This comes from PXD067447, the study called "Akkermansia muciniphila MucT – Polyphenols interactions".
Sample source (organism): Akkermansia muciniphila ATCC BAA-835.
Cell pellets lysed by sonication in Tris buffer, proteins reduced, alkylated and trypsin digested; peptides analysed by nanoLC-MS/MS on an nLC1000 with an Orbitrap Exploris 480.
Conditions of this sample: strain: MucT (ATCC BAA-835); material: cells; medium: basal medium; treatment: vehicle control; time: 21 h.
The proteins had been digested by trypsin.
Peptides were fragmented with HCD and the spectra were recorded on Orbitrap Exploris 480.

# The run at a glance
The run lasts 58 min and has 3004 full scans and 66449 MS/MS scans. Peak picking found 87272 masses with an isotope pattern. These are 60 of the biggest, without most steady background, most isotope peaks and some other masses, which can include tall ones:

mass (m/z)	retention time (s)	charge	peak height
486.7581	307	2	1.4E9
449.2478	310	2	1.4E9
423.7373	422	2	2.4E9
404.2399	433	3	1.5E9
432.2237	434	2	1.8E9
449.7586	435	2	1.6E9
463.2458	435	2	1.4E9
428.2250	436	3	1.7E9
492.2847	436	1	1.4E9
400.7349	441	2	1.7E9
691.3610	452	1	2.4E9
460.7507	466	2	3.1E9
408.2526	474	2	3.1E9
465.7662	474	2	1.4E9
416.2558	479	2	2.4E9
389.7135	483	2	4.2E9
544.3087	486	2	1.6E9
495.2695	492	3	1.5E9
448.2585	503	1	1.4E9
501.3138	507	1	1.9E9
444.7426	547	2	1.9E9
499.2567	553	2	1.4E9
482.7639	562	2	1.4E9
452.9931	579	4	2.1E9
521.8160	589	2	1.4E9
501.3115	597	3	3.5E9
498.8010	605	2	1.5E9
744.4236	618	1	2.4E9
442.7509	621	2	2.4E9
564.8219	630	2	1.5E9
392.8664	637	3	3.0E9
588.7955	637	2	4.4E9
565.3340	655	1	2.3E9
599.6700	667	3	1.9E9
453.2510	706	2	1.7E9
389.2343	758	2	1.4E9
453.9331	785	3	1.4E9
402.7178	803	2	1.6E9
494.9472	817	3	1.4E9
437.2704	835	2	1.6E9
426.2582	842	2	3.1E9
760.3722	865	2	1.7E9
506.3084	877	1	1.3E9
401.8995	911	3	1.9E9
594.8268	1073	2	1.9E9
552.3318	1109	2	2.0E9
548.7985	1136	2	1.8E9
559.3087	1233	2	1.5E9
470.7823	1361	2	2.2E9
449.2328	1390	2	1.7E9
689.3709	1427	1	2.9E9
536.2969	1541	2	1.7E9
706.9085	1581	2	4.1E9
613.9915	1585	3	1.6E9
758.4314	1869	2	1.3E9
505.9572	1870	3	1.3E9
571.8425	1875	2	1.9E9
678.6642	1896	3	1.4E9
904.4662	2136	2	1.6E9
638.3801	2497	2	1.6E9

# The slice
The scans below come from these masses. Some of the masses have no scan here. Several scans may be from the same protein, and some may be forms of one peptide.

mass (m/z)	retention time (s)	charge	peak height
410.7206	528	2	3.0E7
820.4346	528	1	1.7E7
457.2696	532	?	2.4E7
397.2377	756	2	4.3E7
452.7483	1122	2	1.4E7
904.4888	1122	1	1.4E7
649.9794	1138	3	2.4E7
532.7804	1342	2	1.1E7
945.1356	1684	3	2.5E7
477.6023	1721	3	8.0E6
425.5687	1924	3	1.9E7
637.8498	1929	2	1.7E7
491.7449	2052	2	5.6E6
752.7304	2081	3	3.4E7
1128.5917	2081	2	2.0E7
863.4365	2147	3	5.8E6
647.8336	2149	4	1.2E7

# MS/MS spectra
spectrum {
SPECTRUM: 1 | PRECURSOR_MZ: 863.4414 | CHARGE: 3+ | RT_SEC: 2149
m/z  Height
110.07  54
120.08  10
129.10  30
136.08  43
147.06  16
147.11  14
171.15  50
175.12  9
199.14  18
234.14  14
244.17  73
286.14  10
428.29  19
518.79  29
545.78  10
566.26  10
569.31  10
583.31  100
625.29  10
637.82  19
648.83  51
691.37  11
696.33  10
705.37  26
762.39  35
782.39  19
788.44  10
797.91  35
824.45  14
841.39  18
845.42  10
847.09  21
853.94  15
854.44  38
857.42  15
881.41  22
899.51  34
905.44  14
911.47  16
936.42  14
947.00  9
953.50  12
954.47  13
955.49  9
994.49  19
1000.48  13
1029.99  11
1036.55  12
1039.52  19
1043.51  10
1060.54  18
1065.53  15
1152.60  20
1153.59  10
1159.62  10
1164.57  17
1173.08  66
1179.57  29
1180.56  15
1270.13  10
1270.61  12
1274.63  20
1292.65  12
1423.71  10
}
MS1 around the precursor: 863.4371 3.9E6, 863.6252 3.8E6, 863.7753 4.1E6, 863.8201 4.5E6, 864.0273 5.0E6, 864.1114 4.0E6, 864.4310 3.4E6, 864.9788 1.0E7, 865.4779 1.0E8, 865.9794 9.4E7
Candidate peptides:
1. NAFRPLTVHEMLNALNAAHEDPK, probability 99%
Source protein: 1,4-dihydroxy-2-naphthoyl-CoA synthase (menB, B2UMY4)
What each peak is: 110.07: immonium H, 120.08: immonium F, 129.10: y1-H2O, 147.11: y1, 244.17: y2, 518.79: b9++, 583.31: b10++, 625.29: y5, 637.82: y12-H2O++, 648.83: b11++, 696.33: y6, 705.37: b12++, 762.39: b13++, 797.91: b14++, 881.41: y8, 899.51: b8, 911.47: b16++, 947.00: b17++, 994.49: y9, 1065.53: y10, 1164.57: b21-NH3++, 1173.08: b21++, 1179.57: y11, 1292.65: y12, 1423.71: y13

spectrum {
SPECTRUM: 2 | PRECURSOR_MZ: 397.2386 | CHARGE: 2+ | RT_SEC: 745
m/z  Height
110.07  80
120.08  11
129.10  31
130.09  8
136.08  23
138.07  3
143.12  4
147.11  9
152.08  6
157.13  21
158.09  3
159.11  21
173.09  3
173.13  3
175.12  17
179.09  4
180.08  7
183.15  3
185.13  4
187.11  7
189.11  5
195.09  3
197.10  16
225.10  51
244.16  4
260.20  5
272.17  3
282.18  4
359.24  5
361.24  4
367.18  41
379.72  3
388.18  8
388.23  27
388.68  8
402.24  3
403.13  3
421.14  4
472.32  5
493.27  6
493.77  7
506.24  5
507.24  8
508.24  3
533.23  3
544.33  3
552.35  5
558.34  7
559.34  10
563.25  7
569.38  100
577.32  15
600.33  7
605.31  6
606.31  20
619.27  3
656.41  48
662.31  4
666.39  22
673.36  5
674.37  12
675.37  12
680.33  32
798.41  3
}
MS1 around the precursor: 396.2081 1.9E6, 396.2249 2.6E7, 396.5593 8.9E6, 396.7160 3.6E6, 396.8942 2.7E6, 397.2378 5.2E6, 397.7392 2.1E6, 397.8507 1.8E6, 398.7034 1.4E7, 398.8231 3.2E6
Candidate peptides:
1. HSPLALR, probability 99%
Source protein: 1,4-dihydroxy-2-naphthoyl-CoA synthase (menB, B2UMY4)
What each peak is: 110.07: immonium H, 157.13: internal LA-CO, 158.09: y1-NH3, 175.12: y1, 185.13: internal LA, 197.10: a2, 225.10: b2, 282.18: internal PLA, 359.24: y3, 388.23: precursor-H2O++, 472.32: y4, 552.35: y5-NH3, 569.38: y5, 656.41: y6

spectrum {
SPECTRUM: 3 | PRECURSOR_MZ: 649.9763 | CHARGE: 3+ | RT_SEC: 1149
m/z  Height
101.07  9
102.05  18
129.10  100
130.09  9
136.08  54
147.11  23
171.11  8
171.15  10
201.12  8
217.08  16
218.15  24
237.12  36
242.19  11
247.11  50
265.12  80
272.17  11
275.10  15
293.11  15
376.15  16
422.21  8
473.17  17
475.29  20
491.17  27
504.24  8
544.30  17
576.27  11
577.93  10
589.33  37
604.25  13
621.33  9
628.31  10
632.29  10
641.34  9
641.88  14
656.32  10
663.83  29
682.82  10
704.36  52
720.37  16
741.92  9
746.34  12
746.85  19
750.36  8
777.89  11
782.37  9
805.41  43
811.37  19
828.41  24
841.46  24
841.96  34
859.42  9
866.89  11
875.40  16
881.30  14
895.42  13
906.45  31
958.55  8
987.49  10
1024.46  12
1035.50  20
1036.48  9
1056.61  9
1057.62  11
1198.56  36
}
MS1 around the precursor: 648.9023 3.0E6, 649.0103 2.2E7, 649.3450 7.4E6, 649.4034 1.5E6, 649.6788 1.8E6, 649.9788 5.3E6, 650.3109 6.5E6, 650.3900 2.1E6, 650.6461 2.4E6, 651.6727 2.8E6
Candidate peptides:
1. EYTDIKYETTDNGSIAK, probability 99%
Source protein: 1,4-dihydroxy-2-naphthoyl-CoA synthase (menB, B2UMY4)
What each peak is: 102.05: a1, 129.10: y1-H2O, 130.09: y1-NH3, 136.08: immonium Y, 147.11: y1, 201.12: y2-NH3, 217.08: internal TD, 218.15: y2, 242.19: internal IK, 265.12: a2, 275.10: b2-H2O, 293.11: b2, 376.15: b3-H2O, 475.29: y5, 491.17: b4-H2O, 589.33: y6, 663.83: y12++, 704.36: y7, 720.37: y13++, 750.36: b6, 777.89: y14++, 805.41: y8, 828.41: y15++, 895.42: b7-H2O, 906.45: y9, 1024.46: b8-H2O, 1035.50: y10, 1198.56: y11

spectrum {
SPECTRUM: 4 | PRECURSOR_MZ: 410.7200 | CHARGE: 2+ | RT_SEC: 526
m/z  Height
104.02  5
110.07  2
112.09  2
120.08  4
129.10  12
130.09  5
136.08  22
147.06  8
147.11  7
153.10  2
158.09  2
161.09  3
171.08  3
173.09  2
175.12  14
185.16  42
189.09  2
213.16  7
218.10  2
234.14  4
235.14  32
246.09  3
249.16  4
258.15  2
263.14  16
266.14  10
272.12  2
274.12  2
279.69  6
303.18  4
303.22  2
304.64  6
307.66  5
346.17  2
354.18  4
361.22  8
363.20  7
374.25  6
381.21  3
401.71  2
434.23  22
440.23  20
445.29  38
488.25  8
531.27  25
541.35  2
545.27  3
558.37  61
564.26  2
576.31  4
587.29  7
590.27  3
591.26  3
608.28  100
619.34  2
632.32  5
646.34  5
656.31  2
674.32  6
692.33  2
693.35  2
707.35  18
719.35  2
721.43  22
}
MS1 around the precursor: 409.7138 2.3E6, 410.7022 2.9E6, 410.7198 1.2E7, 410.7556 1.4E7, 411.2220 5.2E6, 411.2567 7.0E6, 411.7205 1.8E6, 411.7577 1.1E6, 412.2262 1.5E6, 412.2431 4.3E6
Candidate peptides:
1. RAPDFSK, probability 85%
Source protein: 1,4-dihydroxy-2-naphthoyl-CoA synthase (menB, B2UMY4)
What each peak is: 112.09: immonium R-NH3, 120.08: immonium F, 129.10: y1-H2O, 130.09: y1-NH3, 147.11: y1, 234.14: y2, 363.20: y3-H2O, 381.21: y3, 401.71: precursor-H2O++, 440.23: b4, 587.29: b5, 656.31: b6-H2O, 674.32: b6
Looks chimeric with: TSTPMGAR, charge 2, m/z 410.70; its peaks: 175.12: y1, 189.09: b2, 303.18: y3, 531.27: y5, 632.32: y6, 719.35: y7

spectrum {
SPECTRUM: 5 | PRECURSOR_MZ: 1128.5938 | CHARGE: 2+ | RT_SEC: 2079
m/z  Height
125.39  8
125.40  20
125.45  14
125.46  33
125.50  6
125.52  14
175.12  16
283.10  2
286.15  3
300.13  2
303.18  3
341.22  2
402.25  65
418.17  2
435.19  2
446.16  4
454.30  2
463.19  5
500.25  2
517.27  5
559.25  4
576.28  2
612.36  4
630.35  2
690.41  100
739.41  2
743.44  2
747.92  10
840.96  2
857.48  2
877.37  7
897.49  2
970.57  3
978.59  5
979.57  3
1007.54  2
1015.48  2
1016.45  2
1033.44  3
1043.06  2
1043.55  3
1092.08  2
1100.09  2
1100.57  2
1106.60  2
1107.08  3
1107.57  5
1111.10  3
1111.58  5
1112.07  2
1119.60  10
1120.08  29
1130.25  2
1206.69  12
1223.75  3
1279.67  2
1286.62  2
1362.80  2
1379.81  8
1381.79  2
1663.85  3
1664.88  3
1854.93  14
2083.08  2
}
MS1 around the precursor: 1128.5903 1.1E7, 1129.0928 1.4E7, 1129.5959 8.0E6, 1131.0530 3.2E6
Candidate peptides:
1. GNAGYIGEDGVPRLNILDVQR, probability 99%
Source protein: 1,4-dihydroxy-2-naphthoyl-CoA synthase (menB, B2UMY4)
What each peak is: 175.12: y1, 283.10: b4-NH3, 286.15: y2-NH3, 300.13: b4, 303.18: y2, 341.22: internal LNI, 402.25: y3, 446.16: b5-NH3, 454.30: internal LNIL, 463.19: b5, 500.25: y4-NH3, 517.27: y4, 559.25: b6-NH3, 576.28: b6, 612.36: y10++, 630.35: y5, 690.41: y12++, 739.41: y13-NH3++, 743.44: y6, 747.92: y13++, 840.96: y15++, 857.48: y7, 877.37: b9, 897.49: y16++, 970.57: y8, 1007.54: y18++, 1033.44: b11, 1043.06: y19++, 1100.09: y20++, 1119.60: precursor-H2O++, 1120.08: precursor-NH3++, 1206.69: y10-NH3, 1286.62: b13, 1362.80: y12-NH3, 1379.81: y12, 1854.93: b18

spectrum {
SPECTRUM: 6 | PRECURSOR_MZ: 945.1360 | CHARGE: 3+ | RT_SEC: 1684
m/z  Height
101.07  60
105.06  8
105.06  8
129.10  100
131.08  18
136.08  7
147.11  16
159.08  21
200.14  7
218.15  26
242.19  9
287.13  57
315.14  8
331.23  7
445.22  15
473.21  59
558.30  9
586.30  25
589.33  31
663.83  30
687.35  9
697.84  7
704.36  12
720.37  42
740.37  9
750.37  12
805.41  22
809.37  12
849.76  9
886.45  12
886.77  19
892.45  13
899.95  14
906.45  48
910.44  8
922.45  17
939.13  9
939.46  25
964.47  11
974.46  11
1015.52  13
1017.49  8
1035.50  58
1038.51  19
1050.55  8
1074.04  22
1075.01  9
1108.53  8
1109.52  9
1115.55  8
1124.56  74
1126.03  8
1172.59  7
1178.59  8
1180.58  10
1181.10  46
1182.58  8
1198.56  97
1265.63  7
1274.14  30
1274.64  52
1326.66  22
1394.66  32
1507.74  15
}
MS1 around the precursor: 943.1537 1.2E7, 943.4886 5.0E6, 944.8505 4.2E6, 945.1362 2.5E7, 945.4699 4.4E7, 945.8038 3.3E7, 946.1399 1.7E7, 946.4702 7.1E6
Relative to scan 3, the neutral mass is about 885.48 Da heavier. The peaks in common include that scan's y6, y7, y8, y9, y10, y11, y12++ and y13++. Shifted by that mass: that scan's b2 to 1178.59 (b10 here).
Candidate peptides:
1. SAQWITAKEYTDIKYETTDNGSIAK, probability 99%
Source protein: 1,4-dihydroxy-2-naphthoyl-CoA synthase (menB, B2UMY4)
What each peak is: 101.07: immonium Q, 129.10: y1-H2O, 131.08: a2, 136.08: immonium Y, 147.11: y1, 159.08: b2, 200.14: y2-H2O, 218.15: y2, 242.19: internal IK, 287.13: b3, 315.14: internal QW, 331.23: y3, 445.22: y9-NH3++, 473.21: b4, 558.30: a5, 586.30: b5, 589.33: y6, 663.83: y12++, 687.35: b6, 697.84: b12++, 704.36: y7, 720.37: y13++, 740.37: b7-H2O, 805.41: y8, 849.76: y22+++, 892.45: y23+++, 899.95: b15++, 906.45: y9, 939.13: precursor-H2O+++, 939.46: precursor-NH3+++, 964.47: b16++, 974.46: y17++, 1015.52: b9, 1017.49: y10-H2O, 1035.50: y10, 1038.51: y18++, 1074.04: y19++, 1115.55: y20-H2O++, 1124.56: y20++, 1172.59: y21-NH3++, 1178.59: b10, 1181.10: y21++, 1198.56: y11, 1265.63: y22-NH3++, 1274.14: y22++, 1274.64: y22++ isotope, 1326.66: y12, 1394.66: b12, 1507.74: b13

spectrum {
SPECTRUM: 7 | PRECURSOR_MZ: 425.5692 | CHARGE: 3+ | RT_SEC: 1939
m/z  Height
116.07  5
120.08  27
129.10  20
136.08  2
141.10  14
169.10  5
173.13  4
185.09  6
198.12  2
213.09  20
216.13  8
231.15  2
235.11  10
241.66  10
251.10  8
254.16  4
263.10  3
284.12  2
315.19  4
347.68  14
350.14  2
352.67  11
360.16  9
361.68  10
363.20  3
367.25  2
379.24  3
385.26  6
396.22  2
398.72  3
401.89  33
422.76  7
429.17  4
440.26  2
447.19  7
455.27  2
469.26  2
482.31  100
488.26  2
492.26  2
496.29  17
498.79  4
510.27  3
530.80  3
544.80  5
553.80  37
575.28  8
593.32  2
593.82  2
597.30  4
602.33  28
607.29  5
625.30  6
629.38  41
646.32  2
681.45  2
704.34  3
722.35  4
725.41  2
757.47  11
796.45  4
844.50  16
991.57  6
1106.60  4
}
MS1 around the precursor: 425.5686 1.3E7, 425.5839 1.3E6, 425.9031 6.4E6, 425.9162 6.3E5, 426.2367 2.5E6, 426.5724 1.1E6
Candidate peptides:
1. APDFSKFPRLP, probability 99%
Source protein: 1,4-dihydroxy-2-naphthoyl-CoA synthase (menB, B2UMY4)
What each peak is: 116.07: y1, 120.08: immonium F, 141.10: a2, 169.10: b2, 185.09: internal PD-CO, 198.12: internal SK-H2O, 213.09: internal PD, 216.13: internal SK, 235.11: internal FS, 241.66: y4++, 254.16: internal PR, 263.10: internal DF, 284.12: b3, 315.19: y5++, 350.14: internal DFS, 360.16: internal PDF, 363.20: internal FSK, 367.25: y3-H2O, 379.24: y6++, 385.26: y3, 401.89: y10+++, 422.76: y7++, 447.19: internal PDFS, 482.31: y4, 496.29: y8++, 510.27: internal FSKF, 544.80: y9-H2O++, 553.80: y9++, 575.28: internal PDFSK, 593.32: y10-H2O++, 593.82: y10-H2O++ isotope, 602.33: y10++, 629.38: y5, 646.32: b6, 722.35: internal PDFSKF, 757.47: y6, 844.50: y7, 991.57: y8, 1106.60: y9

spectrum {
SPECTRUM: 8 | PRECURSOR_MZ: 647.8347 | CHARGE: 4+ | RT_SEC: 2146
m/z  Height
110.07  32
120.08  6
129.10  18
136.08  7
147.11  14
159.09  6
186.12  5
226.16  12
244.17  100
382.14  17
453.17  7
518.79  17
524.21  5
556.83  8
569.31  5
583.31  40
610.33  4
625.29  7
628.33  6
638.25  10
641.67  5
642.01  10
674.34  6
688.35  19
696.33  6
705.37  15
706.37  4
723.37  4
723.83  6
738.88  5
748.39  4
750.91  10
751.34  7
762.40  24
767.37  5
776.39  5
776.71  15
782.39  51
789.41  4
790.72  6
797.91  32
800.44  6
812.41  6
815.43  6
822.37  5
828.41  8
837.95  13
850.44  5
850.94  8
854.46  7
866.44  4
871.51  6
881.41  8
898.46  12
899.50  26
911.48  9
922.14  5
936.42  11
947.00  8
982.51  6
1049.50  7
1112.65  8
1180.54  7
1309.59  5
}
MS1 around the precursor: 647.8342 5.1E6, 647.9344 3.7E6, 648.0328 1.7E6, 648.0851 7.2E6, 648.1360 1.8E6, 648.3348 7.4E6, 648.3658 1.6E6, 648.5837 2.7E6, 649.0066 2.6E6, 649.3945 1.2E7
The same neutral mass as scan 1, in a different charge state and at about the same time. The peaks in common include scan 1's b14++, b16++, b17++, y1, y2, y5, y6 and y8.
Candidate peptides:
1. NAFRPLTVHEMLNALNAAHEDPK, probability 99%
Source protein: 1,4-dihydroxy-2-naphthoyl-CoA synthase (menB, B2UMY4)
What each peak is: 110.07: immonium H, 120.08: immonium F, 129.10: y1-H2O, 147.11: y1, 226.16: y2-H2O, 244.17: y2, 382.14: internal HED, 453.17: internal AHED, 518.79: b9++, 583.31: b10++, 625.29: y5, 696.33: y6, 705.37: b12++, 762.40: b13++, 767.37: y7, 782.39: b21+++, 789.41: b14-NH3++, 797.91: b14++, 800.44: b7, 854.46: b15++, 871.51: a8, 881.41: y8, 899.50: b8, 911.48: b16++, 947.00: b17++, 982.51: b18++

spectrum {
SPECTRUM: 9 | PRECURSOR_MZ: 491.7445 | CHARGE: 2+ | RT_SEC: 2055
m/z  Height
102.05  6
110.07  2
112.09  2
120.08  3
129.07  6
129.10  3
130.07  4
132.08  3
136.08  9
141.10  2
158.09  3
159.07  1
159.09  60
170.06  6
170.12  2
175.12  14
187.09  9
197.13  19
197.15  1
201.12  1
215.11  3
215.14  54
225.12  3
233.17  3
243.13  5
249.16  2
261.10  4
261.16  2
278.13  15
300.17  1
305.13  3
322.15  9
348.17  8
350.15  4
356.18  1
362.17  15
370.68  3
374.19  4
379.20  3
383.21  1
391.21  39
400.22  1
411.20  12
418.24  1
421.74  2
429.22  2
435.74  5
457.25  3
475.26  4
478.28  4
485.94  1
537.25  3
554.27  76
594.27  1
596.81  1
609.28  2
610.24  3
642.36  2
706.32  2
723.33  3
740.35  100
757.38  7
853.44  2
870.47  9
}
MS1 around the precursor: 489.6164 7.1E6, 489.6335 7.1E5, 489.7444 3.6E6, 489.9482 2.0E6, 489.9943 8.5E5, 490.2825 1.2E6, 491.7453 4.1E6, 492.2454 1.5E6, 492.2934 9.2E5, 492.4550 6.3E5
Candidate peptides:
1. EIWYLCR, probability 99%
Source protein: 1,4-dihydroxy-2-naphthoyl-CoA synthase (menB, B2UMY4)
What each peak is: 102.05: a1, 112.09: immonium R-NH3, 136.08: immonium Y, 158.09: y1-NH3, 159.09: immonium W, 175.12: y1, 215.14: a2, 225.12: b2-H2O, 243.13: b2, 261.10: y2-NH3, 278.13: y2, 300.17: internal IW, 322.15: internal WY-CO, 350.15: internal WY, 362.17: y5-NH3++, 370.68: y5++, 374.19: y3-NH3, 391.21: y3, 411.20: b3-H2O, 429.22: b3, 537.25: y4-NH3, 554.27: y4, 723.33: y5-NH3, 740.35: y5, 853.44: y6

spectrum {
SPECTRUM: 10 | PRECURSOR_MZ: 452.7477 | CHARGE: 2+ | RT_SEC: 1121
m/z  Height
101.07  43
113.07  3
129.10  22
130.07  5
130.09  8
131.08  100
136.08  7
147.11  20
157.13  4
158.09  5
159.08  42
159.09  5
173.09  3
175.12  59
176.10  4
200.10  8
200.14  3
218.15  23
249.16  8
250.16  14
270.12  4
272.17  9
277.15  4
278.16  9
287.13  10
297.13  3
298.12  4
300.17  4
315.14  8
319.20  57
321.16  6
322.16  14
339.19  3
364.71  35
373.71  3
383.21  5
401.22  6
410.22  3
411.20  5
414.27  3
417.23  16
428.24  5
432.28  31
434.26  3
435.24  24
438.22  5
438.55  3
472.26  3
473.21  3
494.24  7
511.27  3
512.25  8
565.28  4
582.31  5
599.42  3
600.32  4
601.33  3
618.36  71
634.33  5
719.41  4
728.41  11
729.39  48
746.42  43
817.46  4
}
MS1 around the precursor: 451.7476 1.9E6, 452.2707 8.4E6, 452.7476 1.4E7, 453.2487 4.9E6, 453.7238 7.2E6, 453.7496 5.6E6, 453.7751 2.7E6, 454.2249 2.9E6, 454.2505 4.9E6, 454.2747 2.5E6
Against scan 6, the neutral mass is about 1928.91 Da lighter. The peaks in common include that scan's b2, b3, b4, y1 and y2.
Candidate peptides:
1. SAQWITAK, probability 99%
Source protein: 1,4-dihydroxy-2-naphthoyl-CoA synthase (menB, B2UMY4)
What each peak is: 101.07: immonium Q, 129.10: y1-H2O, 130.09: y1-NH3, 131.08: a2, 147.11: y1, 159.08: b2, 159.09: immonium W, 173.09: internal TA, 200.10: internal AQ, 200.14: y2-H2O, 218.15: y2, 272.17: internal WI-CO, 287.13: b3, 300.17: internal WI, 315.14: internal QW, 319.20: y3, 364.71: y6-H2O++, 373.71: y6++, 383.21: internal WIT-H2O, 401.22: internal WIT, 414.27: y4-H2O, 432.28: y4, 472.26: internal WITA, 473.21: b4, 601.33: y5-NH3, 618.36: y5, 728.41: y6-H2O, 729.39: y6-NH3, 746.42: y6, 817.46: y7

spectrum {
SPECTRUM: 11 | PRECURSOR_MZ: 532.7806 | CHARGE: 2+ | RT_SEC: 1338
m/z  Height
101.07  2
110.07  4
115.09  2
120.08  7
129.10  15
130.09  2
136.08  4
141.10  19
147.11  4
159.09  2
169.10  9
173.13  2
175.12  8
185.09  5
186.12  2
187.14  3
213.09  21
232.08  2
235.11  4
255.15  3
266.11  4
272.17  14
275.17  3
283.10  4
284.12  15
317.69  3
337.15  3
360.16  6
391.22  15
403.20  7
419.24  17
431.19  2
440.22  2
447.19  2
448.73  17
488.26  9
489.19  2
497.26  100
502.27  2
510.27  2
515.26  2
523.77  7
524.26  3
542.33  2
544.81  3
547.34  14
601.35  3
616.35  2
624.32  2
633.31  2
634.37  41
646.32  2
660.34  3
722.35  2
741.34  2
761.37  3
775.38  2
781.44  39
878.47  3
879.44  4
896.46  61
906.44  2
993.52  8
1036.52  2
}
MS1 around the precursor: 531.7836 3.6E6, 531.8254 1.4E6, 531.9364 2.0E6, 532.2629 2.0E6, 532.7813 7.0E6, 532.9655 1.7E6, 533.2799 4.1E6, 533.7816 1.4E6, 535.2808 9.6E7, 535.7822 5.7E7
Relative to scan 7, this peptide measures about 210.14 Da lighter. Recurring here: scan 7's b2, b3 and b6. Moved by the same mass, divided by the ion's charge: that scan's y3 to 175.12 (y1 here), y4 to 272.17 (y2 here), y5 to 419.24 (y3 here), y7 to 634.37 (y5 here), y7++ to 317.69 (y5++ here).
Candidate peptides:
1. APDFSKFPR, probability 99%
Source protein: 1,4-dihydroxy-2-naphthoyl-CoA synthase (menB, B2UMY4)
What each peak is: 120.08: immonium F, 141.10: a2, 169.10: b2, 175.12: y1, 185.09: internal PD-CO, 213.09: internal PD, 235.11: internal FS, 255.15: y2-NH3, 266.11: b3-H2O, 272.17: y2, 284.12: b3, 317.69: y5++, 360.16: internal PDF, 391.22: y6++, 403.20: a4, 419.24: y3, 431.19: b4, 440.22: y7-NH3++, 447.19: internal PDFS, 448.73: y7++, 488.26: y8-H2O++, 497.26: y8++, 510.27: internal FSKF, 523.77: precursor-H2O++, 616.35: y5-H2O, 634.37: y5, 646.32: b6, 722.35: internal PDFSKF, 775.38: b7-H2O, 781.44: y6, 879.44: y7-NH3, 896.46: y7, 993.52: y8

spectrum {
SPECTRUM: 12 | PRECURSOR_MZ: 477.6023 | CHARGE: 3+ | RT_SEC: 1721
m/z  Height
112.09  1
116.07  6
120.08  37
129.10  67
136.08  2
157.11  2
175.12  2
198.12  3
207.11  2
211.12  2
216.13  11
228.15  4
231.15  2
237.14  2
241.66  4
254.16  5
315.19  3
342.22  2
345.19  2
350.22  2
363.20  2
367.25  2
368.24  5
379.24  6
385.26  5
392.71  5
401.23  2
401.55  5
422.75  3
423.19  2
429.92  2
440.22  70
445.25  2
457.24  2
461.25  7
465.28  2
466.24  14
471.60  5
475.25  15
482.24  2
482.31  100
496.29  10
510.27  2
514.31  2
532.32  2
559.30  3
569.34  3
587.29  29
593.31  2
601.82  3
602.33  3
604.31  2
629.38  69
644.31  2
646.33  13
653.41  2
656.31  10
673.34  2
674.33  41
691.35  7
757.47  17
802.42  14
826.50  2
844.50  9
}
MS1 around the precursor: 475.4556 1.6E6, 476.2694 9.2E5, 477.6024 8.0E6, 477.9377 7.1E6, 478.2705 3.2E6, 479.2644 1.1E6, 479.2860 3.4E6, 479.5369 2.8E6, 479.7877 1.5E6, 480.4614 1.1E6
Against scan 7, this peptide measures about 156.10 Da heavier. Shared peaks include scan 7's y5, y5++, y6, y6++, y7, y7++, y8++ and y10++. Moved by the same mass: that scan's b3 to 440.22 (b4 here), b6 to 802.42 (b7 here).
Candidate peptides:
1. RAPDFSKFPRLP, probability 99%
Source protein: 1,4-dihydroxy-2-naphthoyl-CoA synthase (menB, B2UMY4)
What each peak is: 112.09: immonium R-NH3, 116.07: y1, 120.08: immonium F, 198.12: internal SK-H2O, 211.12: b2-NH3, 216.13: internal SK, 228.15: b2, 241.66: y4++, 254.16: internal PR, 315.19: y5++, 345.19: internal FSK-H2O, 363.20: internal FSK, 367.25: y3-H2O, 379.24: y6++, 385.26: y3, 392.71: b7-H2O++, 401.23: internal FPR, 422.75: y7++, 423.19: b4-NH3, 440.22: b4, 465.28: y4-NH3, 466.24: b8-H2O++, 471.60: precursor-H2O+++, 475.25: b8++, 482.31: y4, 496.29: y8++, 510.27: internal FSKF, 514.31: internal FPRL, 587.29: b5, 593.31: b10-NH3++, 601.82: b10++, 602.33: y10++, 629.38: y5, 646.33: a6, 656.31: b6-H2O, 674.33: b6, 757.47: y6, 802.42: b7, 826.50: y7-H2O, 844.50: y7

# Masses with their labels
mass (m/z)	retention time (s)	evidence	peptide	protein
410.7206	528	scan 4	RAPDFSK	menB
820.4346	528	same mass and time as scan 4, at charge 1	RAPDFSK	menB
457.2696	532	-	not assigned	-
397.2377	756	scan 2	HSPLALR	menB
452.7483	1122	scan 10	SAQWITAK	menB
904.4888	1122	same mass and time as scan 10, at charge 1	SAQWITAK	menB
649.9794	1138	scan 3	EYTDIKYETTDNGSIAK	menB
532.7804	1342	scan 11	APDFSKFPR	menB
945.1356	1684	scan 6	SAQWITAKEYTDIKYETTDNGSIAK	menB
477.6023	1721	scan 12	RAPDFSKFPRLP	menB
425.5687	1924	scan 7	APDFSKFPRLP	menB
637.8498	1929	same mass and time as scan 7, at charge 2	APDFSKFPRLP	menB
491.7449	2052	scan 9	EIWYLCR	menB
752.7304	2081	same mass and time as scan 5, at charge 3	GNAGYIGEDGVPRLNILDVQR	menB
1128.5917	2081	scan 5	GNAGYIGEDGVPRLNILDVQR	menB
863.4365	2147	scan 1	NAFRPLTVHEMLNALNAAHEDPK	menB
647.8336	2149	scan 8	NAFRPLTVHEMLNALNAAHEDPK	menB

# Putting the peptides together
- Scans 1, 2, 3, 4, 5, 6, 7, 8, 9, 10, 11 and 12: 11 peptides of 1,4-dihydroxy-2-naphthoyl-CoA synthase (menB, B2UMY4). These scans cover residues 2-26, 36-58, 82-102, 171-177, 213-219 and 263-274 of its 274 residues.